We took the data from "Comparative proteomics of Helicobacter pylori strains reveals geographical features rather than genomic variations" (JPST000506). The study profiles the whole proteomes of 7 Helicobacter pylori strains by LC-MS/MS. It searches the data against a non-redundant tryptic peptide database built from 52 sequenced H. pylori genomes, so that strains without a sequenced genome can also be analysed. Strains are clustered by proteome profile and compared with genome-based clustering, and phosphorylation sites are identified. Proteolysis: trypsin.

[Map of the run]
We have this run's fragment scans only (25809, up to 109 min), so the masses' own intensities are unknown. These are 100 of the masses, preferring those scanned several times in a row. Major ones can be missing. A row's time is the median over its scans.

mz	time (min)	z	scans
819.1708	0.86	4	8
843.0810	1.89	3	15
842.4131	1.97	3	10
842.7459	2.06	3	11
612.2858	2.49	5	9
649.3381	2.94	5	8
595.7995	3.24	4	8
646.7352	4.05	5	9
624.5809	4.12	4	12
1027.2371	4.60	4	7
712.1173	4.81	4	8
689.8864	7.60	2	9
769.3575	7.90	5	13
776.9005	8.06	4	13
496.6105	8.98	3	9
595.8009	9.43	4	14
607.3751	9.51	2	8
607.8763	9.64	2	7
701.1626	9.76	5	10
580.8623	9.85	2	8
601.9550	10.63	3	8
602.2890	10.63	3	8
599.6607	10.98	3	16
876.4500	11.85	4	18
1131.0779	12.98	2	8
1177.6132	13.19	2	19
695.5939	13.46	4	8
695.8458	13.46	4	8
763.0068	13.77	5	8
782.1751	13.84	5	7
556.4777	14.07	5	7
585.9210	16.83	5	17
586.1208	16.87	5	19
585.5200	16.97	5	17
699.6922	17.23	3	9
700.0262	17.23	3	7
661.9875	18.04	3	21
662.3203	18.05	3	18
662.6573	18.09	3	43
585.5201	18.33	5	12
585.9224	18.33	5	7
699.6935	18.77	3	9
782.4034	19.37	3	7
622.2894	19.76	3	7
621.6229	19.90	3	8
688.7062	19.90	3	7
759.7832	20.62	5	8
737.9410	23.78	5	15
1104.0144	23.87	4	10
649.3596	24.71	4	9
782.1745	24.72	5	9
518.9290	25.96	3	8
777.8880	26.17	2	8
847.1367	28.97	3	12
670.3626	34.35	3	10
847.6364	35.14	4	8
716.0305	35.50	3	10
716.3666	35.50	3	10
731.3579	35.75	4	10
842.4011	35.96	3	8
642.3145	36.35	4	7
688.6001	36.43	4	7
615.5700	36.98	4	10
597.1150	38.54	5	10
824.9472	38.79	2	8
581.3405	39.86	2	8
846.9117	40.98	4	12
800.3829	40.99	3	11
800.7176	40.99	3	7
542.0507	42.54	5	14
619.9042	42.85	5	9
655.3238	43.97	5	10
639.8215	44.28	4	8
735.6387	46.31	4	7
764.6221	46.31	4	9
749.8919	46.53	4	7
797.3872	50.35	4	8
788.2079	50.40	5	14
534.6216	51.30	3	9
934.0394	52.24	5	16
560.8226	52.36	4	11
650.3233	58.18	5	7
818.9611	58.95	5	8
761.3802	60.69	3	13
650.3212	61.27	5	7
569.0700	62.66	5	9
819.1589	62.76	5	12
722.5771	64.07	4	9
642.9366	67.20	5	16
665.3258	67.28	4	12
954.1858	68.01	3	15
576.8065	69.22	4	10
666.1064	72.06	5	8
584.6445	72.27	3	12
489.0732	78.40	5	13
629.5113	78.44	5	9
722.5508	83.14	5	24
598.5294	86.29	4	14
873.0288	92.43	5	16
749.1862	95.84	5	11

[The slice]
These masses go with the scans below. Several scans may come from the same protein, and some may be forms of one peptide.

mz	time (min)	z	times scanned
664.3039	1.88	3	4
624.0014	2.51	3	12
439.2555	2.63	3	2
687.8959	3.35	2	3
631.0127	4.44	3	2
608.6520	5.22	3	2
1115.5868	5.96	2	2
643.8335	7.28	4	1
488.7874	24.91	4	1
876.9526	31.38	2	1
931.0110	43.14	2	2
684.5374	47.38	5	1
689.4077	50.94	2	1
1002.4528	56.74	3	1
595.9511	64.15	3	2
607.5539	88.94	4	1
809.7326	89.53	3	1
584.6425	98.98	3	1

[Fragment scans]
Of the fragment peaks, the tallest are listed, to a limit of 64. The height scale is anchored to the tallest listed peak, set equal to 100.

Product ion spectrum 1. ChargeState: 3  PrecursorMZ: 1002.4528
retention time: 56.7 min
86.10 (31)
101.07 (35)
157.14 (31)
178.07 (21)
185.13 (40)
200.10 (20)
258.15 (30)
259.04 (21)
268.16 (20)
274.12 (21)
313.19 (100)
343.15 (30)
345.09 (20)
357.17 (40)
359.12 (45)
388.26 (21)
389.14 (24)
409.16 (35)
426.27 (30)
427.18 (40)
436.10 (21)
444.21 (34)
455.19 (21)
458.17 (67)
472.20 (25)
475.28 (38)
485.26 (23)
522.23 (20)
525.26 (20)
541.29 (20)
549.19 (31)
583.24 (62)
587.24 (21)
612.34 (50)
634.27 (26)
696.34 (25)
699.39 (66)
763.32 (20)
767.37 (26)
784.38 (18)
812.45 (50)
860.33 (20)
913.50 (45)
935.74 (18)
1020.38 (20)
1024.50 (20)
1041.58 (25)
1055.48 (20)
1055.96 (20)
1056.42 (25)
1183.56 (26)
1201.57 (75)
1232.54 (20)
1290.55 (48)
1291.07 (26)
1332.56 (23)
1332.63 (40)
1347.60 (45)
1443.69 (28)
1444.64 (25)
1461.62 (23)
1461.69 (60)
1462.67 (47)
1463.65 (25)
What each peak is:
  475.28 y4
  612.34 y5 +H
  699.39 y6 +S
  812.45 y7 +L
  913.50 y8 +T
  1041.58 y9 +Q
  1332.63 y11 +MC[Carbamidomethyl]
  1461.69 y12 +E
  1290.55 y21(2+)
  185.13 b2 +IA
  313.19 b3 +Q
  426.27 b4 +I
  541.29 b5 +D
  784.38 b7 +NE
  1332.56 b11
  1443.69 y12-H2O
  1444.64 y12-NH3
  767.37 b7-NH3
  357.17 int. QID
  359.12 int. DNE
  472.20 int. IDNE
Proposed peptide: IAQIDNEIDC[Carbamidomethyl]C[Carbamidomethyl]IVEMC[Carbamidomethyl]QTLSHSLQK (99%)
Source protein: a variant or close relative of Endonuclease MutS2 (mutS2, O25338)

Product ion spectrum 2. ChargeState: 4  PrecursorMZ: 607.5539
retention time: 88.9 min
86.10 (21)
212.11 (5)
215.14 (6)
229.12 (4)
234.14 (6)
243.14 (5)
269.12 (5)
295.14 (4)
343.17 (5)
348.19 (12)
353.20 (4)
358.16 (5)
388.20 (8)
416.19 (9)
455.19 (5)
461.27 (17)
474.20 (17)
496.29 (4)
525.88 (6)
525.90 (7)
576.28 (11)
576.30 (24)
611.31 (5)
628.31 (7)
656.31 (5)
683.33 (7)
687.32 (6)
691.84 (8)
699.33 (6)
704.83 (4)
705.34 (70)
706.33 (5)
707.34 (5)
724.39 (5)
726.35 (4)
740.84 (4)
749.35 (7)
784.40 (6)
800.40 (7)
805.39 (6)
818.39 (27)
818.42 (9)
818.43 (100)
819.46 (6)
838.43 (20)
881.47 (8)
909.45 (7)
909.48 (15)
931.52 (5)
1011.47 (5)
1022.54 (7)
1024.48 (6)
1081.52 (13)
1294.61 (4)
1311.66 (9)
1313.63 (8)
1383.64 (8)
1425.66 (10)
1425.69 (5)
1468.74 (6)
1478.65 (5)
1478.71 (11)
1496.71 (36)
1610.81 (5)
What each peak is:
  234.14 y2 +SK
  348.19 y3 +N
  461.27 y4 +L
  576.30 y5 +D
  705.34 y6 +E
  818.43 y7 +L
  931.52 y8 +I
  212.11 b3 +GGP
  269.12 b4 +G
  416.19 b5 +F
  656.31 b13(2+)
  1425.66 b14 +N
  1496.71 b15 +A
  805.39 b16(2+) +I
  687.32 y6-H2O
  1294.61 b13-NH3
  704.83 b14-NH3(2+)
  1478.71 b15-H2O
  388.20 a5
  215.14 int. IE-CO
  243.14 int. IE
  358.16 int. LED
  474.20 int. PGFGD
  496.29 int. PIER
Proposed peptide: GGPGFGDPIERDLNAILEDLNSK (99%)
Source protein: Acetone carboxylase subunit alpha (B0X64_08135, A0A293S2I2)

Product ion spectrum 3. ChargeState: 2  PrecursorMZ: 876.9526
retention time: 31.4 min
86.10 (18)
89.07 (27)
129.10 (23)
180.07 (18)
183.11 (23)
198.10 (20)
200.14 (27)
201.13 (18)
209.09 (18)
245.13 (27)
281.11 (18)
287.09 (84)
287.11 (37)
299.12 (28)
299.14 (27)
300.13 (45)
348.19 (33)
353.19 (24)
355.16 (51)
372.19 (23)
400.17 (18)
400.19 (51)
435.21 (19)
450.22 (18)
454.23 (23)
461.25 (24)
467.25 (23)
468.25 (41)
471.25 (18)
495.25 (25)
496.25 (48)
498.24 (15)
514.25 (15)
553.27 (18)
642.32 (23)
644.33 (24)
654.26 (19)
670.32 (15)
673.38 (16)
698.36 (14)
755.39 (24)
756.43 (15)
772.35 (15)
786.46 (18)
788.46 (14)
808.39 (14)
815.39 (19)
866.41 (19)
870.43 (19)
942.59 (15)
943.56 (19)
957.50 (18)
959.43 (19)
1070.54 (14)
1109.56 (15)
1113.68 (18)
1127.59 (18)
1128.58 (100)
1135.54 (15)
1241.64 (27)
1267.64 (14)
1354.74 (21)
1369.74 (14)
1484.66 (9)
What each peak is:
  348.19 y3 +SNK
  495.25 y4 +F
  642.32 y5 +F
  755.39 y6 +I
  870.43 y7 +N[Deamidated]
  1070.54 y9 +LS
  1127.59 y10 +G
  287.09 b3 +DGN
  400.19 b4 +L
  1109.56 y10-H2O
  1241.64 b12-NH3
Proposed peptide: DGNLIIGLSN[Deamidated]IFFSNK (98%)
Source protein: a variant or close relative of Disulfide isomerase (BB468_05065, A0AB36S394)

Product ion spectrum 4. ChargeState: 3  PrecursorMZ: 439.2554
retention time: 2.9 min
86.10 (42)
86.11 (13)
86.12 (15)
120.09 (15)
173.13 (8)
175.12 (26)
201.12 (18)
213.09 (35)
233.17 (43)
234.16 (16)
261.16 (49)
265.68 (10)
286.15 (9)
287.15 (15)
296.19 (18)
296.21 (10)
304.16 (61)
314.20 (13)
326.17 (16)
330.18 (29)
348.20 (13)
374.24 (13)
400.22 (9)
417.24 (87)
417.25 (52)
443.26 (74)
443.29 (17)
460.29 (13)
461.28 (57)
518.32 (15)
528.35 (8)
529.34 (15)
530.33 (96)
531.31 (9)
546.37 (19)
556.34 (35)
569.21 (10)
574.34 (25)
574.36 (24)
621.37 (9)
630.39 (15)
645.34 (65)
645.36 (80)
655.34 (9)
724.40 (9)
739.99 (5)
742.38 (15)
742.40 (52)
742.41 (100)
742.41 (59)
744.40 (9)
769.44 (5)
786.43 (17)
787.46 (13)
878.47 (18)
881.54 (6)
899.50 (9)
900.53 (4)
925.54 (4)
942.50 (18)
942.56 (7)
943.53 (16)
What each peak is:
  175.12 y1 +R
  304.16 y2 +E
  530.33 y4 +LL
  645.36 y5 +D
  742.41 y6 +P
  261.16 b2 +IF
  374.24 b3 +I
  461.28 b4 +S
  574.36 b5 +L
  786.43 b7 +PD
  286.15 y2-H2O
  400.22 y3-NH3
  724.40 y6-H2O
  443.26 b4-H2O
  556.34 b5-H2O
  233.17 a2
  546.37 a5
  213.09 int. PD
  314.20 int. ISL
  326.17 int. LPD
  330.18 int. FIS-H2O
  348.20 int. FIS
  86.10 imm. L/I
Proposed peptide: IFISLPDLLER (99%)
Source protein: Cell division protein FstH (CV728_05950, A0A518YG46)

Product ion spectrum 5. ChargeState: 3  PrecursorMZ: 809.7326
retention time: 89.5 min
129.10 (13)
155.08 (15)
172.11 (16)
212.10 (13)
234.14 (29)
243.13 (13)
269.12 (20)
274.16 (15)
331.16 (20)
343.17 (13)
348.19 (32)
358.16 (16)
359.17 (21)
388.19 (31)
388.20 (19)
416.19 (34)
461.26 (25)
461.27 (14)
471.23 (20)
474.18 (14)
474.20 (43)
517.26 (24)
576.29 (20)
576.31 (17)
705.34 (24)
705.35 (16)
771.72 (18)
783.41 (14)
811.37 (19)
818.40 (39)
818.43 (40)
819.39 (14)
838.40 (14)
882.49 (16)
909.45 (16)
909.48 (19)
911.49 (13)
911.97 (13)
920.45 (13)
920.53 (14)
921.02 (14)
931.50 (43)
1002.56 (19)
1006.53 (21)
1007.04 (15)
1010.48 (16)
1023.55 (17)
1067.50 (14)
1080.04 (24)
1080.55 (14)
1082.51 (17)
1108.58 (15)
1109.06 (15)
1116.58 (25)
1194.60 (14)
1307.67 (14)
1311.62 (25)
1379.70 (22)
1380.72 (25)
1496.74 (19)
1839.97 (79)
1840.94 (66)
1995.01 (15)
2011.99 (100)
Same neutral mass as scan 2, at another charge. Shared peaks include that scan's b15, y2, y3, y4, y5, y6, y7 and y8.
What each peak is:
  234.14 y2 +SK
  348.19 y3 +N
  461.27 y4 +L
  576.29 y5 +D
  705.34 y6 +E
  818.43 y7 +L
  931.50 y8 +I
  1002.56 y9 +A
  1116.58 y10 +N
  1839.97 y16
  2011.99 y18 +GD
  1006.53 y18(2+)
  1080.04 y19(2+) +F
  1108.58 y20(2+) +G
  771.72 y21(3+) +P
  212.10 b3 +GGP
  269.12 b4 +G
  416.19 b5 +F
  1311.62 b13
  1496.74 b15 +NA
  129.10 y1-H2O
  331.16 y3-NH3
  911.49 y16-H2O(2+)
  911.97 y16-NH3(2+)
  1995.01 y18-NH3
  243.13 int. IE
  474.20 int. PGFGD
Proposed peptide: GGPGFGDPIERDLNAILEDLNSK (99%)
Source protein: Acetone carboxylase subunit alpha (B0X64_08135, A0A293S2I2)

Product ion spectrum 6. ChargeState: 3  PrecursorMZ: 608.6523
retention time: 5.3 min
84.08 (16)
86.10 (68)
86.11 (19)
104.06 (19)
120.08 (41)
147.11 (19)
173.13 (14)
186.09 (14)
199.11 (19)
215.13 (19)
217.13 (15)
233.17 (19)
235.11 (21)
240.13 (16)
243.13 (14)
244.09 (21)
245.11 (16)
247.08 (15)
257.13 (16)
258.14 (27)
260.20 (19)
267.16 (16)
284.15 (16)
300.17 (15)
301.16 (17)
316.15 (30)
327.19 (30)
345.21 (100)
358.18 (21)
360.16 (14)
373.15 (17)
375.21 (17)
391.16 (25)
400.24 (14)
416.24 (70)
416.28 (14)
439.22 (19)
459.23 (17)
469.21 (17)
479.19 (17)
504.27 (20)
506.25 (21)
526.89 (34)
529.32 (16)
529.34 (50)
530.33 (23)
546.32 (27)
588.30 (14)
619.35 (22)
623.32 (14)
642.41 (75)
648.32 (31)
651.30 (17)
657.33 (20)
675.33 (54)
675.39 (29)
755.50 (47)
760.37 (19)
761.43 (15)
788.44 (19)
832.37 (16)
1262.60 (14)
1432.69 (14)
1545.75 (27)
What each peak is:
  147.11 y1 +K
  345.21 y3 +PT
  416.24 y4 +A
  529.34 y5 +L
  642.41 y6 +L
  755.50 y7 +L
  375.21 b3 +FLN
  651.30 b5 +EF
  327.19 y3-H2O
  1432.69 y13-NH3
  1545.75 y14-H2O
  358.18 b3-NH3
  479.19 int. EFMA
  120.08 imm. F
Proposed peptide: FLNEFMASELLLAPTK (99%)
Source protein: Cell division protein FstH (CV728_05950, A0A518YG46)

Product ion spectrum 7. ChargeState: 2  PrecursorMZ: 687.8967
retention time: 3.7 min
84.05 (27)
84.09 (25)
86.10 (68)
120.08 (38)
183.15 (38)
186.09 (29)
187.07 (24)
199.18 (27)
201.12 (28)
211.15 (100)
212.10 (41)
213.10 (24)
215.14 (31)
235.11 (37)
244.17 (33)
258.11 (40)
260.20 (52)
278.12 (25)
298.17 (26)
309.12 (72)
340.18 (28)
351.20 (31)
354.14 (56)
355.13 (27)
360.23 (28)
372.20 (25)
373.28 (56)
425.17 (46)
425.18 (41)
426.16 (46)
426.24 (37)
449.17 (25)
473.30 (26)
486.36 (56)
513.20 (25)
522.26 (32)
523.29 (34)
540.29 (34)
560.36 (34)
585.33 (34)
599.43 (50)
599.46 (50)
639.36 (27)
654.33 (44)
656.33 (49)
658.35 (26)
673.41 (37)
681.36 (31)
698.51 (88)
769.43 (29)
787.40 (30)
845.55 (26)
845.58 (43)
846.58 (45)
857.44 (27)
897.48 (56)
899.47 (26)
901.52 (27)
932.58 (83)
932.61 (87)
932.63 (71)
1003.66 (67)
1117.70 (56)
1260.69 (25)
What each peak is:
  260.20 y2 +LK
  373.28 y3 +L
  486.36 y4 +L
  599.46 y5 +L
  698.51 y6 +V
  845.58 y7 +F
  932.63 y8 +S
  1003.66 y9 +A
  1117.70 y10 +N
  187.07 b2 +EG
  354.14 b4-H2O
  355.13 b4-NH3
  425.18 b5-H2O
  426.16 b5-NH3
  513.20 b6-NH3
  360.23 int. FVL
  846.58 y7 isotope
Proposed peptide: EGANASFVLLLLK (99%)
Source protein: DNA polymerase III subunit gamma/tau (dnaX, A0AAW8XH25)

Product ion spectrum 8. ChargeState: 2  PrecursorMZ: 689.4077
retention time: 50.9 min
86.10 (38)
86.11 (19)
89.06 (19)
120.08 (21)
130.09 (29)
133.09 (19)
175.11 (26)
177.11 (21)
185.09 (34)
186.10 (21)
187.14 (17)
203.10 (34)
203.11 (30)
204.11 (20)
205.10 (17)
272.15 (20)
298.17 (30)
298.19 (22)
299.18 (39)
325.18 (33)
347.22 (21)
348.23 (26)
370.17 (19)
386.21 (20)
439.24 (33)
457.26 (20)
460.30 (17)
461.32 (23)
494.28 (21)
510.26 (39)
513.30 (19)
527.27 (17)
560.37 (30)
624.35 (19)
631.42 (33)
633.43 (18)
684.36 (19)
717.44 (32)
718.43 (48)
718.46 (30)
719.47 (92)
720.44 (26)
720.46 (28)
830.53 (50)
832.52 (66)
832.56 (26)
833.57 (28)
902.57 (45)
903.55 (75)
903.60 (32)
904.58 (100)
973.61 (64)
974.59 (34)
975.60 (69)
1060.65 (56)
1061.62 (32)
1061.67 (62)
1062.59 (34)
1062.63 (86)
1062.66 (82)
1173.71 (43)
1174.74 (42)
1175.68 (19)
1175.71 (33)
What each peak is: none made
Proposed peptide: none found

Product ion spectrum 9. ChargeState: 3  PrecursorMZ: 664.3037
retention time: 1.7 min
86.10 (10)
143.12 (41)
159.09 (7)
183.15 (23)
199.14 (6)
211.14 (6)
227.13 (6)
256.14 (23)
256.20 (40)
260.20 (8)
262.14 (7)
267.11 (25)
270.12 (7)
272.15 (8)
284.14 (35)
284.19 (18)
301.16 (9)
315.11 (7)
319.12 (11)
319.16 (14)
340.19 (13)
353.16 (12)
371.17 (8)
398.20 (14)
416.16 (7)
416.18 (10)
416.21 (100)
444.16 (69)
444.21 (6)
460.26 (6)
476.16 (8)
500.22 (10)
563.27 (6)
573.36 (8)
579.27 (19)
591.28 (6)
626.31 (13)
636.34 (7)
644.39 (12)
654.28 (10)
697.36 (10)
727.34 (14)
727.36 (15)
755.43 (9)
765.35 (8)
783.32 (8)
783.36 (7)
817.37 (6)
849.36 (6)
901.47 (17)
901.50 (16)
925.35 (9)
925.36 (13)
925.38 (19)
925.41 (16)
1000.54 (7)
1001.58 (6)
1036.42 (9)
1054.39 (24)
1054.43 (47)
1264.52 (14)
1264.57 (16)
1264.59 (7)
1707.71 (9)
What each peak is:
  262.14 y2 +DK
  319.16 y3 +G
  416.21 y4 +P
  579.27 y5 +Y
  765.35 y6 +W
  925.38 y7 +C[Carbamidomethyl]
  1054.43 y8 +E
  1264.57 y10 +PI
  1707.71 y13 +PWC[Carbamidomethyl]
  284.19 b2 +[Carbamidomethyl]-IL
  727.36 b5 +PWC[Carbamidomethyl]
  398.20 y4-H2O
  1036.42 y8-H2O
  143.12 a1
  256.20 a2
  340.19 int. PIE
  476.16 int. EC[Carbamidomethyl]W
  159.09 imm. W
Proposed peptide: [Carbamidomethyl]-ILPWC[Carbamidomethyl]PIEC[Carbamidomethyl]WYPGDK (70%)
Source protein: Aliphatic amidase (amiE, O25067), if the peptide is right

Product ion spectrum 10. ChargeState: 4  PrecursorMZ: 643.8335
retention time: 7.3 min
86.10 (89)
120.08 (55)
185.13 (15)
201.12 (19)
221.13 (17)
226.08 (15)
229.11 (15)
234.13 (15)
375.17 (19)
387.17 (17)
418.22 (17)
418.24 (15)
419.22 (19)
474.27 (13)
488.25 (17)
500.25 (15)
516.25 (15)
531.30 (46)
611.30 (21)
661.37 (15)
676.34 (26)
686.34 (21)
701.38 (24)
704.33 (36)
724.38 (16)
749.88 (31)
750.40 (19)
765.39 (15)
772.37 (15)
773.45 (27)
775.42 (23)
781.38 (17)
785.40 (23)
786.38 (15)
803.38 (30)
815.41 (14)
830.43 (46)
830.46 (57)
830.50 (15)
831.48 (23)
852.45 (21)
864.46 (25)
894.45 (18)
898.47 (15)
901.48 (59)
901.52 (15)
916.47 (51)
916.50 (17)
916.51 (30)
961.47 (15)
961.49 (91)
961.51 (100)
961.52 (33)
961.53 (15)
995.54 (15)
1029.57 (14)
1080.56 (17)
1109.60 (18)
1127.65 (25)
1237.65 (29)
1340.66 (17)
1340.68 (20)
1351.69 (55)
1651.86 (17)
What each peak is:
  474.27 y4
  701.38 y6 +NL
  864.46 y7 +Y
  961.51 y8 +P
  781.38 b8
  1237.65 b12
  1351.69 b13 +N
  676.34 b13(2+)
  749.88 b14(2+) +F
  375.17 int. PYN
  488.25 int. LPYN
  120.08 imm. F
Proposed peptide: ASLDLSGHLTIENFLPYNLNNVK (90%)
Source protein: Outer membrane protein (HK440_04060, A0AAE7AR21)

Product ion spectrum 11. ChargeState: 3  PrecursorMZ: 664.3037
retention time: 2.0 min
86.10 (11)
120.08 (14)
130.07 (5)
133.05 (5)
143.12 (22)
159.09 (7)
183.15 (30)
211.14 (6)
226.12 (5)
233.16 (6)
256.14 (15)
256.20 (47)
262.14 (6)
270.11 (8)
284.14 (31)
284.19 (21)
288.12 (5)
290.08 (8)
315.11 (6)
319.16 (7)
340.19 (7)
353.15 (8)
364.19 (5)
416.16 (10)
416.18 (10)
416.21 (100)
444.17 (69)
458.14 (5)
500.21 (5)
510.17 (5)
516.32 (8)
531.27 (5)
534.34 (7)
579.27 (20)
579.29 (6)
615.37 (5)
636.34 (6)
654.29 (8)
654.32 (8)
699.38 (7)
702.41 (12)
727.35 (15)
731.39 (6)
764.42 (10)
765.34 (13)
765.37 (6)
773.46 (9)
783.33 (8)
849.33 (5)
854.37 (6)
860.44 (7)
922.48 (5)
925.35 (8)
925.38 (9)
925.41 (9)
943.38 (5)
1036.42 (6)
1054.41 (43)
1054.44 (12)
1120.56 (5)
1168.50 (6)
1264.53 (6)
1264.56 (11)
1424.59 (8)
What each peak is:
  262.14 y2 +DK
  319.16 y3 +G
  416.21 y4 +P
  579.27 y5 +Y
  765.34 y6 +W
  925.38 y7 +C[Carbamidomethyl]
  1054.44 y8 +E
  1264.56 y10 +PI
  1424.59 y11 +C[Carbamidomethyl]
  854.37 y13(2+) +PW
  284.19 b2 +[Carbamidomethyl]-IL
  727.35 b5 +PWC[Carbamidomethyl]
  1036.42 y8-H2O
  143.12 a1
  256.20 a2
  270.11 int. PGD
  340.19 int. PIE
  444.17 int. PWC[Carbamidomethyl]
  500.21 int. C[Carbamidomethyl]PIE
  510.17 int. C[Carbamidomethyl]WY
  159.09 imm. W
Proposed peptide: [Carbamidomethyl]-ILPWC[Carbamidomethyl]PIEC[Carbamidomethyl]WYPGDK (70%)
Source protein: Aliphatic amidase (amiE, O25067), if the peptide is right

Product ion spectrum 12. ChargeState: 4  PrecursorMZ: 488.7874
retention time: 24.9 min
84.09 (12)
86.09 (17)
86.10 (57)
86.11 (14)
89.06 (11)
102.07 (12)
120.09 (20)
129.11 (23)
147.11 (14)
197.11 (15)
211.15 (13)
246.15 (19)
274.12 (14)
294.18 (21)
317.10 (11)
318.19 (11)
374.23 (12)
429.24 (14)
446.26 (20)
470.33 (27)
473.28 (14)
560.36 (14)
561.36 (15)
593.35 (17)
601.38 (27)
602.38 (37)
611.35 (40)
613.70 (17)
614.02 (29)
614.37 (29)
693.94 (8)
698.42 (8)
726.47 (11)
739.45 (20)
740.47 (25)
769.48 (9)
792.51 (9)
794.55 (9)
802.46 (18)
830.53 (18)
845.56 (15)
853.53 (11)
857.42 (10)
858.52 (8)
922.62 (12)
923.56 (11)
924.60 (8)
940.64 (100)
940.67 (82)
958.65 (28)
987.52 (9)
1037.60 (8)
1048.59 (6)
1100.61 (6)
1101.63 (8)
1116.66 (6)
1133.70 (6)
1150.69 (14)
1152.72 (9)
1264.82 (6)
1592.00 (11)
What each peak is:
  294.18 y2 +FK
  611.35 y5 +GFL
  739.45 y6 +K
  923.56 y8 +AL
  1037.60 y9 +N
  1150.69 y10 +L
  1592.00 y14
  560.36 y15(3+) +S
  613.70 y16(3+) +C[Carbamidomethyl]
  274.12 b2 +IC[Carbamidomethyl]
  802.46 b7
  1100.61 b10 +LNA
  86.09 imm. L/I
Proposed peptide: IC[Carbamidomethyl]SSLKLLNALKGFLFK (99%)
Source protein: Uncharacterized protein (BCM300_00756, A0A238GV27)

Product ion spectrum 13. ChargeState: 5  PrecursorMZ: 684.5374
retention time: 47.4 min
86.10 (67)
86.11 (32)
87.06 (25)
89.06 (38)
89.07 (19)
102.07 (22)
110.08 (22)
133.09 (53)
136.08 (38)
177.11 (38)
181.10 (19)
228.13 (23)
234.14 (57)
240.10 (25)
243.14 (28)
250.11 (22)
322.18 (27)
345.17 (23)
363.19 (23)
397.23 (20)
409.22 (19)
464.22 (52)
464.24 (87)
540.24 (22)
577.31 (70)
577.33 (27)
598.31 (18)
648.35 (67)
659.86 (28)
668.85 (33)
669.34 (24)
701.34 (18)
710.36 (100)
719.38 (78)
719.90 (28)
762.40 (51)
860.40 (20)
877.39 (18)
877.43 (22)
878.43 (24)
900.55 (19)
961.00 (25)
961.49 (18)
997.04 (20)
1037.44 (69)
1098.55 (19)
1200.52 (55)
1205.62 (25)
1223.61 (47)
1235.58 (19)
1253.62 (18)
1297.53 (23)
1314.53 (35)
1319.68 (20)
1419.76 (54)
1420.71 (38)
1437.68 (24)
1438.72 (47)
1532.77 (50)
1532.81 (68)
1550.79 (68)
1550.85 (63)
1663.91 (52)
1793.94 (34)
What each peak is:
  234.14 y2 +SK
  363.19 y3 +E
  464.24 y4 +T
  577.31 y5 +I
  648.35 y6 +A
  762.40 y7 +N
  877.43 y8 +D
  1037.44 y9 +C[Carbamidomethyl]
  1200.52 y10 +Y
  1098.55 y19(2+)
  322.18 b3 +LAH
  409.22 b4 +S
  1223.61 b12
  668.85 b13(2+) +I
  719.38 b14(2+) +T
  1550.85 b15 +L
  1663.91 b16 +L
  961.00 b18(2+) +EQ
  345.17 y3-H2O
  860.40 y8-NH3
  1297.53 y11-NH3
  1205.62 b12-H2O
  1319.68 b13-NH3
  659.86 b13-H2O(2+)
  1419.76 b14-H2O
  1420.71 b14-NH3
  710.36 b14-H2O(2+)
  1532.81 b15-H2O
  86.10 imm. L/I
  87.06 imm. N
  136.08 imm. Y
Proposed peptide: LAHSGQGSLRDTITLLEQAINYC[Carbamidomethyl]DNAITESK (60%); or LAHSGQGSLRDTLTLLEQAINYC[Carbamidomethyl]DNAITESK (40%)
I/L variants: identical fragment masses.
Source protein: DNA polymerase III subunit gamma/tau (dnaX, A0AAW8XH25)

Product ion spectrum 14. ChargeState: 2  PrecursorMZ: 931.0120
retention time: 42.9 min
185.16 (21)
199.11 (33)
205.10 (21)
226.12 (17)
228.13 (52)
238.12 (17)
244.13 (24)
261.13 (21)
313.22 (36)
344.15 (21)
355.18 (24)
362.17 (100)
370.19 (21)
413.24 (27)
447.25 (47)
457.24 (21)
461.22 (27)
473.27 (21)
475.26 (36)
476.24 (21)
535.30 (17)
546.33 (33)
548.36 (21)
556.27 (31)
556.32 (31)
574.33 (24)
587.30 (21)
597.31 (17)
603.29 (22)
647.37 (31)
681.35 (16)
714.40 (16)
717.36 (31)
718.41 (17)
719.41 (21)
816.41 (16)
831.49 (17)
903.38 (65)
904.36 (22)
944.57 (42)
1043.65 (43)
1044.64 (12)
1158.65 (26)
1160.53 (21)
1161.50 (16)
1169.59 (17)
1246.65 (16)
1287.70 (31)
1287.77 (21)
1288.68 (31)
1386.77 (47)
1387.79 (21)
What each peak is:
  546.33 y5
  647.37 y6 +T
  718.41 y7 +A
  831.49 y8 +I
  944.57 y9 +I
  1043.65 y10 +V
  1158.65 y11 +D
  1287.70 y12 +E
  1386.77 y13 +V
  199.11 b2 +TP
  362.17 b3 +Y
  475.26 b4 +L
  574.33 b5 +V
  244.13 y2-NH3
  457.24 b4-H2O
  556.32 b5-H2O
Proposed peptide: TPYLVEDVIIATTLANK (99%)
Source protein: Ribosomal silencing factor RsfS (rsfS, A0A086RX22)

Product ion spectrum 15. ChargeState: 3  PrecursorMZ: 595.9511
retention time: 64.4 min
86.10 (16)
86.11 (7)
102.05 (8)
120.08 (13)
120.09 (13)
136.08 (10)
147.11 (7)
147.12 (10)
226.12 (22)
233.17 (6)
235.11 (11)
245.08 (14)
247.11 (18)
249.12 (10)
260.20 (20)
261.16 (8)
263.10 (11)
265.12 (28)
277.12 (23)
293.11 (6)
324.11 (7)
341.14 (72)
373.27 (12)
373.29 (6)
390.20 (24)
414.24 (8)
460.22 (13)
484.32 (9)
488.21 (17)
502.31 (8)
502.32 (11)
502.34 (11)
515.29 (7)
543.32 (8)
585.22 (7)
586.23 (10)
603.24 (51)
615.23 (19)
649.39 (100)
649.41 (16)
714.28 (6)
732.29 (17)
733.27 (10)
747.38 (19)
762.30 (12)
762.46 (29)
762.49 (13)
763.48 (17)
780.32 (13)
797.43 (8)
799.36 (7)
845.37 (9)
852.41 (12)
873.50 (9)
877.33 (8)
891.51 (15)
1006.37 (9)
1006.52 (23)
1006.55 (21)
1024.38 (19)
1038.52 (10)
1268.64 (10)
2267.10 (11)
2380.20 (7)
What each peak is:
  147.11 y1 +K
  260.20 y2 +L
  502.32 y4 +EI
  649.39 y5 +F
  762.46 y6 +L
  891.51 y7 +E
  1006.55 y8 +D
  1268.64 y10 +DF
  747.38 y12(2+) +PQ
  780.32 b6
  1024.38 b8 +DE
  484.32 y4-H2O
  873.50 y7-H2O
  615.23 b5-H2O
  762.30 b6-H2O
  877.33 b7-H2O
  1006.37 b8-H2O
  102.05 a1
  265.12 a2
  341.14 int. PQD
  390.20 int. ELF
  488.21 int. PQDF
  603.24 int. PQDFD
  120.08 imm. F
  136.08 imm. Y
Proposed peptide: EYPQDFDELFEILK (99%)
Source protein: Uncharacterized protein (BCM300_00756, A0A238GV27)

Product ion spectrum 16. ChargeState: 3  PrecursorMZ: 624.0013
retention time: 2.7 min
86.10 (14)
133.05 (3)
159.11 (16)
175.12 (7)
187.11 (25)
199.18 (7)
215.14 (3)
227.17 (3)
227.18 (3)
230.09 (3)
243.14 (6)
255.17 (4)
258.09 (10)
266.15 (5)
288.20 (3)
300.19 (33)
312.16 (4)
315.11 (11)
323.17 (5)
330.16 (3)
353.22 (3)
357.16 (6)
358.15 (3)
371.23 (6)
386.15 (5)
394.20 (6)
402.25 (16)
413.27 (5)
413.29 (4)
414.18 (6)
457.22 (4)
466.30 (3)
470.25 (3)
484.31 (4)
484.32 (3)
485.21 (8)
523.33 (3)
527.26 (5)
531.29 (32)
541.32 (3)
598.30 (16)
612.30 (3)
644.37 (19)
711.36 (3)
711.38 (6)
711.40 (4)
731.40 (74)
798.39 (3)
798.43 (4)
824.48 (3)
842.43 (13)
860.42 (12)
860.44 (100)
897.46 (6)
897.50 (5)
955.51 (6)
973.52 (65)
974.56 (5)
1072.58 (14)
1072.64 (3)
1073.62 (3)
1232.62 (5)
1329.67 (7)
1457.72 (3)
What each peak is:
  175.12 y1 +R
  288.20 y2 +L
  402.25 y3 +N
  531.29 y4 +E
  266.15 y4(2+)
  644.37 y5 +L
  731.40 y6 +S
  860.44 y7 +E
  973.52 y8 +I
  1072.58 y9 +V
  1232.62 y10 +C[Carbamidomethyl]
  1329.67 y11 +P
  1457.72 y13 +AG
  187.11 b2 +SV
  300.19 b3 +L
  413.27 b4 +I
  484.31 b5 +A
  798.43 b8 +GPC[Carbamidomethyl]
  897.50 b9 +V
  842.43 y7-H2O
  955.51 y8-H2O
  466.30 b5-H2O
  523.33 b6-H2O
  159.11 a2
  230.09 int. PC[Carbamidomethyl]-CO
  258.09 int. PC[Carbamidomethyl]
  315.11 int. GPC[Carbamidomethyl]
  330.16 int. IES
  357.16 int. PC[Carbamidomethyl]V
  386.15 int. AGPC[Carbamidomethyl]
  414.18 int. GPC[Carbamidomethyl]V
Proposed peptide: SVLIAGPC[Carbamidomethyl]VIESLENLR (99%)
Source protein: 2-dehydro-3-deoxyphosphooctonate aldolase (kdsA, A0ABD7CB21)

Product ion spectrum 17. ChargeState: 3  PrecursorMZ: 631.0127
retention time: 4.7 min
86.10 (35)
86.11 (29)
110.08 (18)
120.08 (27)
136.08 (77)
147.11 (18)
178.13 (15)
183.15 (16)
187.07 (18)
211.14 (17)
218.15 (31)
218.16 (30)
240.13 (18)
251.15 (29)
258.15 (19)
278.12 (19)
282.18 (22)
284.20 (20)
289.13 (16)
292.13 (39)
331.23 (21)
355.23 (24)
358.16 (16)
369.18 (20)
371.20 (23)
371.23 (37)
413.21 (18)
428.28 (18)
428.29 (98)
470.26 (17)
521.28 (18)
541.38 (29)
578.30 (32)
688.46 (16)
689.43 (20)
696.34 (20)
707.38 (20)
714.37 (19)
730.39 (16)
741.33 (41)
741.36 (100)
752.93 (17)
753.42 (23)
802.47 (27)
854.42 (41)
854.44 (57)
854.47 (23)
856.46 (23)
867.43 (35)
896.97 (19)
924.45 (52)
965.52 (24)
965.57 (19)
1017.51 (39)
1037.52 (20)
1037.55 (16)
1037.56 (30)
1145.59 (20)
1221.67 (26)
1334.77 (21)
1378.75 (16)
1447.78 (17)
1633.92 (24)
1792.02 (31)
What each peak is:
  147.11 y1 +K
  730.39 y6
  867.43 y7 +H
  1037.55 y9 +LG
  1221.67 y11 +AI
  1334.77 y12 +L
  752.93 y14(2+) +GL
  1633.92 y15 +E
  258.15 b3 +VGT
  240.13 b3-H2O
  369.18 b4-H2O
  120.08 imm. F
Proposed peptide: VGTEGLLAILGHELGHFK (90%)
Source protein: Peptidase M48 (BB468_07425, A0AB36S1Y5)

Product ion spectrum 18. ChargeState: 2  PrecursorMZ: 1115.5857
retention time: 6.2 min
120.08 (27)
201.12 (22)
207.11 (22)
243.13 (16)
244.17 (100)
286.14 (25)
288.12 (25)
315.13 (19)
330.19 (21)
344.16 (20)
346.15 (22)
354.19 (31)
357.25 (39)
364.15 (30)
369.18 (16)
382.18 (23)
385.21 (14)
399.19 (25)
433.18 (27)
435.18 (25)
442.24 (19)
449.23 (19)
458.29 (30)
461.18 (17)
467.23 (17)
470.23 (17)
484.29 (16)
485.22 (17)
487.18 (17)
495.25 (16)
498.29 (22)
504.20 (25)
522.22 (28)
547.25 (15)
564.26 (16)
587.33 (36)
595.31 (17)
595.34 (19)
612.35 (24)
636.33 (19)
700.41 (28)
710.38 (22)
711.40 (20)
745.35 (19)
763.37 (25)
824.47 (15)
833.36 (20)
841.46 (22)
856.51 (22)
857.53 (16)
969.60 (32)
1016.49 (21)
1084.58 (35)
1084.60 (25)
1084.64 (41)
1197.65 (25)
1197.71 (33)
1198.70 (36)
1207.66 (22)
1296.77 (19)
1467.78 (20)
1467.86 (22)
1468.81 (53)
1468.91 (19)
What each peak is:
  244.17 y2 +PK
  357.25 y3 +I
  458.29 y4 +T
  587.33 y5 +E
  700.41 y6 +I
  856.51 y8 +GV
  969.60 y9 +L
  1084.64 y10 +D
  1197.71 y11 +I
  1296.77 y12 +V
  1467.86 y14 +GN
  201.12 b2 +LS
  449.23 b4 +FT
  564.26 b5 +D
  763.37 b7 +AQ
  745.35 b7-H2O
  1016.49 b10-NH3
  286.14 int. DLG
  364.15 int. FTD
  385.21 int. DLGV
  399.19 int. QGNV
  435.18 int. FTDA
  120.08 imm. F
Proposed peptide: LSFTDAQGNVIDLGVIETIPK (99%)
Source protein: Outer membrane protein (HK440_04060, A0AAE7AR21)

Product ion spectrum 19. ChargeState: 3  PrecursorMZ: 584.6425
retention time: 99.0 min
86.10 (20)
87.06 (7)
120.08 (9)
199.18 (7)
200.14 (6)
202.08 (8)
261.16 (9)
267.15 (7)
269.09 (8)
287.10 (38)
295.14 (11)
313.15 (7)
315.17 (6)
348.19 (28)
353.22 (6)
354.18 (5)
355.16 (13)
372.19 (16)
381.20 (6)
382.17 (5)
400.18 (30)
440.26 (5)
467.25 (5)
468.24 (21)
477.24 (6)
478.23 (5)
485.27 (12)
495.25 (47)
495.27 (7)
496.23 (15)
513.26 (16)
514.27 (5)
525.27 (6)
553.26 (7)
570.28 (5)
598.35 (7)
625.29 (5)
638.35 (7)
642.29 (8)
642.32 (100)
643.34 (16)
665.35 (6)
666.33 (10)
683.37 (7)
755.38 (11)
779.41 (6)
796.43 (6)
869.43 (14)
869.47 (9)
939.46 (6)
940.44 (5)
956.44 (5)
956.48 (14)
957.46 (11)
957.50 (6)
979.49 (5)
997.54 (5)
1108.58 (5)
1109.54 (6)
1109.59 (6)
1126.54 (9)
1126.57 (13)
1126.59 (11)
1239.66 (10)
Compared with scan 3, this peptide measures about 0.98 Da lighter. Recurring here: scan 3's b3, b4, y3, y4 and y5. Shifted by that mass: scan 3's y7 to 869.47, y10 to 1126.59.
What each peak is:
  261.16 y2 +NK
  348.19 y3 +S
  495.25 y4 +F
  642.32 y5 +F
  869.47 y7 +NI
  956.48 y8 +S
  1126.59 y10 +GL
  1239.66 y11 +I
  287.10 b3 +DGN
  400.18 b4 +L
  513.26 b5 +I
  683.37 b7 +IG
  997.54 b10 +LSN
  477.24 y4-H2O
  478.23 y4-NH3
  313.15 y5-NH3(2+)
  939.46 y8-NH3
  1108.58 y10-H2O
  1109.54 y10-NH3
  269.09 b3-H2O
  382.17 b4-H2O
  496.23 b5-NH3
  372.19 a4
  485.27 a5
  202.08 int. SN
  267.15 int. FF-CO
  295.14 int. FF
  315.17 int. LSN
  120.08 imm. F
  1109.59 y10-H2O isotope
Proposed peptide: DGNLIIGLSNIFFSNK (99%)
Source protein: a variant or close relative of Disulfide isomerase (BB468_05065, A0AB36S394)

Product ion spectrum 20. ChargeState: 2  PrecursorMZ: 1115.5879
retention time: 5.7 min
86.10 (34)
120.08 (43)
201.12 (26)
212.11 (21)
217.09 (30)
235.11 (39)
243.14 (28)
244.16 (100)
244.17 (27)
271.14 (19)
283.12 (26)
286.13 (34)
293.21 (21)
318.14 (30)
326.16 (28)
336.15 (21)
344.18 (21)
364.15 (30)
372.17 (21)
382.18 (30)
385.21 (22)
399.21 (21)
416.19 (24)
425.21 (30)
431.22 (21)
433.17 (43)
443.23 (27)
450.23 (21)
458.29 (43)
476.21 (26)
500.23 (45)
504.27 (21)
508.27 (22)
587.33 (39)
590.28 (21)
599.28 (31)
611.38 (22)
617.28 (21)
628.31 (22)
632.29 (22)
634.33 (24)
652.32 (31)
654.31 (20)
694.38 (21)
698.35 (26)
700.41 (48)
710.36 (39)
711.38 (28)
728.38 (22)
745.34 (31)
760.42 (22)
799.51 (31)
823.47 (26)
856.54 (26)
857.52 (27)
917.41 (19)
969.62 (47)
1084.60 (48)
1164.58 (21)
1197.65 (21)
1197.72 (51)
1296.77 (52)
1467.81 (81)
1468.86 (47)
The same precursor as scan 18. Recurring here: that scan's b2, y2, y4, y6, y9, y11 and y12.
What each peak is:
  244.16 y2 +PK
  458.29 y4 +TI
  700.41 y6 +IE
  799.51 y7 +V
  969.62 y9 +LG
  1197.72 y11 +ID
  1296.77 y12 +V
  201.12 b2 +LS
  617.28 b6-H2O
  917.41 b9-NH3
  271.14 int. GNV
  344.18 int. IET
  120.08 imm. F
Proposed peptide: LSFTDAQGNVIDLGVIETIPK (90%)
Source protein: Outer membrane protein (HK440_04060, A0AAE7AR21)

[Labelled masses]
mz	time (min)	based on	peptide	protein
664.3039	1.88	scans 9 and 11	[Carbamidomethyl]-ILPWC[Carbamidomethyl]PIEC[Carbamidomethyl]WYPGDK (uncertain)	amiE, if the peptide is right
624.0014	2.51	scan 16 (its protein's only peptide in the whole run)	SVLIAGPC[Carbamidomethyl]VIESLENLR	kdsA (rests on one peptide)
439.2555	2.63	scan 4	IFISLPDLLER	Cell division protein FstH (A0A518YG46)
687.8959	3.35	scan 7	EGANASFVLLLLK	dnaX
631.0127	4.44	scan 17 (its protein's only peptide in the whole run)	VGTEGLLAILGHELGHFK	Peptidase M48 (A0AB36S1Y5) (rests on one peptide)
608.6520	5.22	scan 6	FLNEFMASELLLAPTK	Cell division protein FstH (A0A518YG46)
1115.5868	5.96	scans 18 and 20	LSFTDAQGNVIDLGVIETIPK	Outer membrane protein (A0AAE7AR21)
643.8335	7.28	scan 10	ASLDLSGHLTIENFLPYNLNNVK	Outer membrane protein (A0AAE7AR21)
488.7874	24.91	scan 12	IC[Carbamidomethyl]SSLKLLNALKGFLFK	Uncharacterized protein (A0A238GV27)
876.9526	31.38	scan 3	DGNLIIGLSN[Deamidated]IFFSNK	a variant or close relative of Disulfide isomerase (A0AB36S394)
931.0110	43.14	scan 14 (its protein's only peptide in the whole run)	TPYLVEDVIIATTLANK	rsfS (rests on one peptide)
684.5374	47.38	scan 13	LAHSGQGSLRDTITLLEQAINYC[Carbamidomethyl]DNAITESK (I or L uncertain)	dnaX
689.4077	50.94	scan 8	unlabelled	-
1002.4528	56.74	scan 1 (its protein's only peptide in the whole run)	IAQIDNEIDC[Carbamidomethyl]C[Carbamidomethyl]IVEMC[Carbamidomethyl]QTLSHSLQK	a variant or close relative of mutS2 (rests on one peptide)
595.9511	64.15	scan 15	EYPQDFDELFEILK	Uncharacterized protein (A0A238GV27)
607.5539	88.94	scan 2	GGPGFGDPIERDLNAILEDLNSK	Acetone carboxylase subunit alpha (A0A293S2I2)
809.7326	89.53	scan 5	GGPGFGDPIERDLNAILEDLNSK	Acetone carboxylase subunit alpha (A0A293S2I2)
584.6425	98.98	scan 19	DGNLIIGLSNIFFSNK	a variant or close relative of Disulfide isomerase (A0AB36S394)

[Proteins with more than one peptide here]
- Scans 4 and 6: 2 peptides of Cell division protein FstH (CV728_05950, A0A518YG46). These scans cover residues 324-334 and 490-505 of its 550 residues.
- Scans 7 and 13: 2 peptides of DNA polymerase III subunit gamma/tau (dnaX, A0AAW8XH25). These scans cover residues 204-234 and 316-328 of its 568 residues.
- Scans 10, 18 and 20: 2 peptides of Outer membrane protein (HK440_04060, A0AAE7AR21). These scans cover residues 91-134 of its 698 residues.
- Scans 12 and 15: 2 peptides of Uncharacterized protein (BCM300_00756, A0A238GV27). These scans cover residues 5-21 and 66-79 of its 101 residues.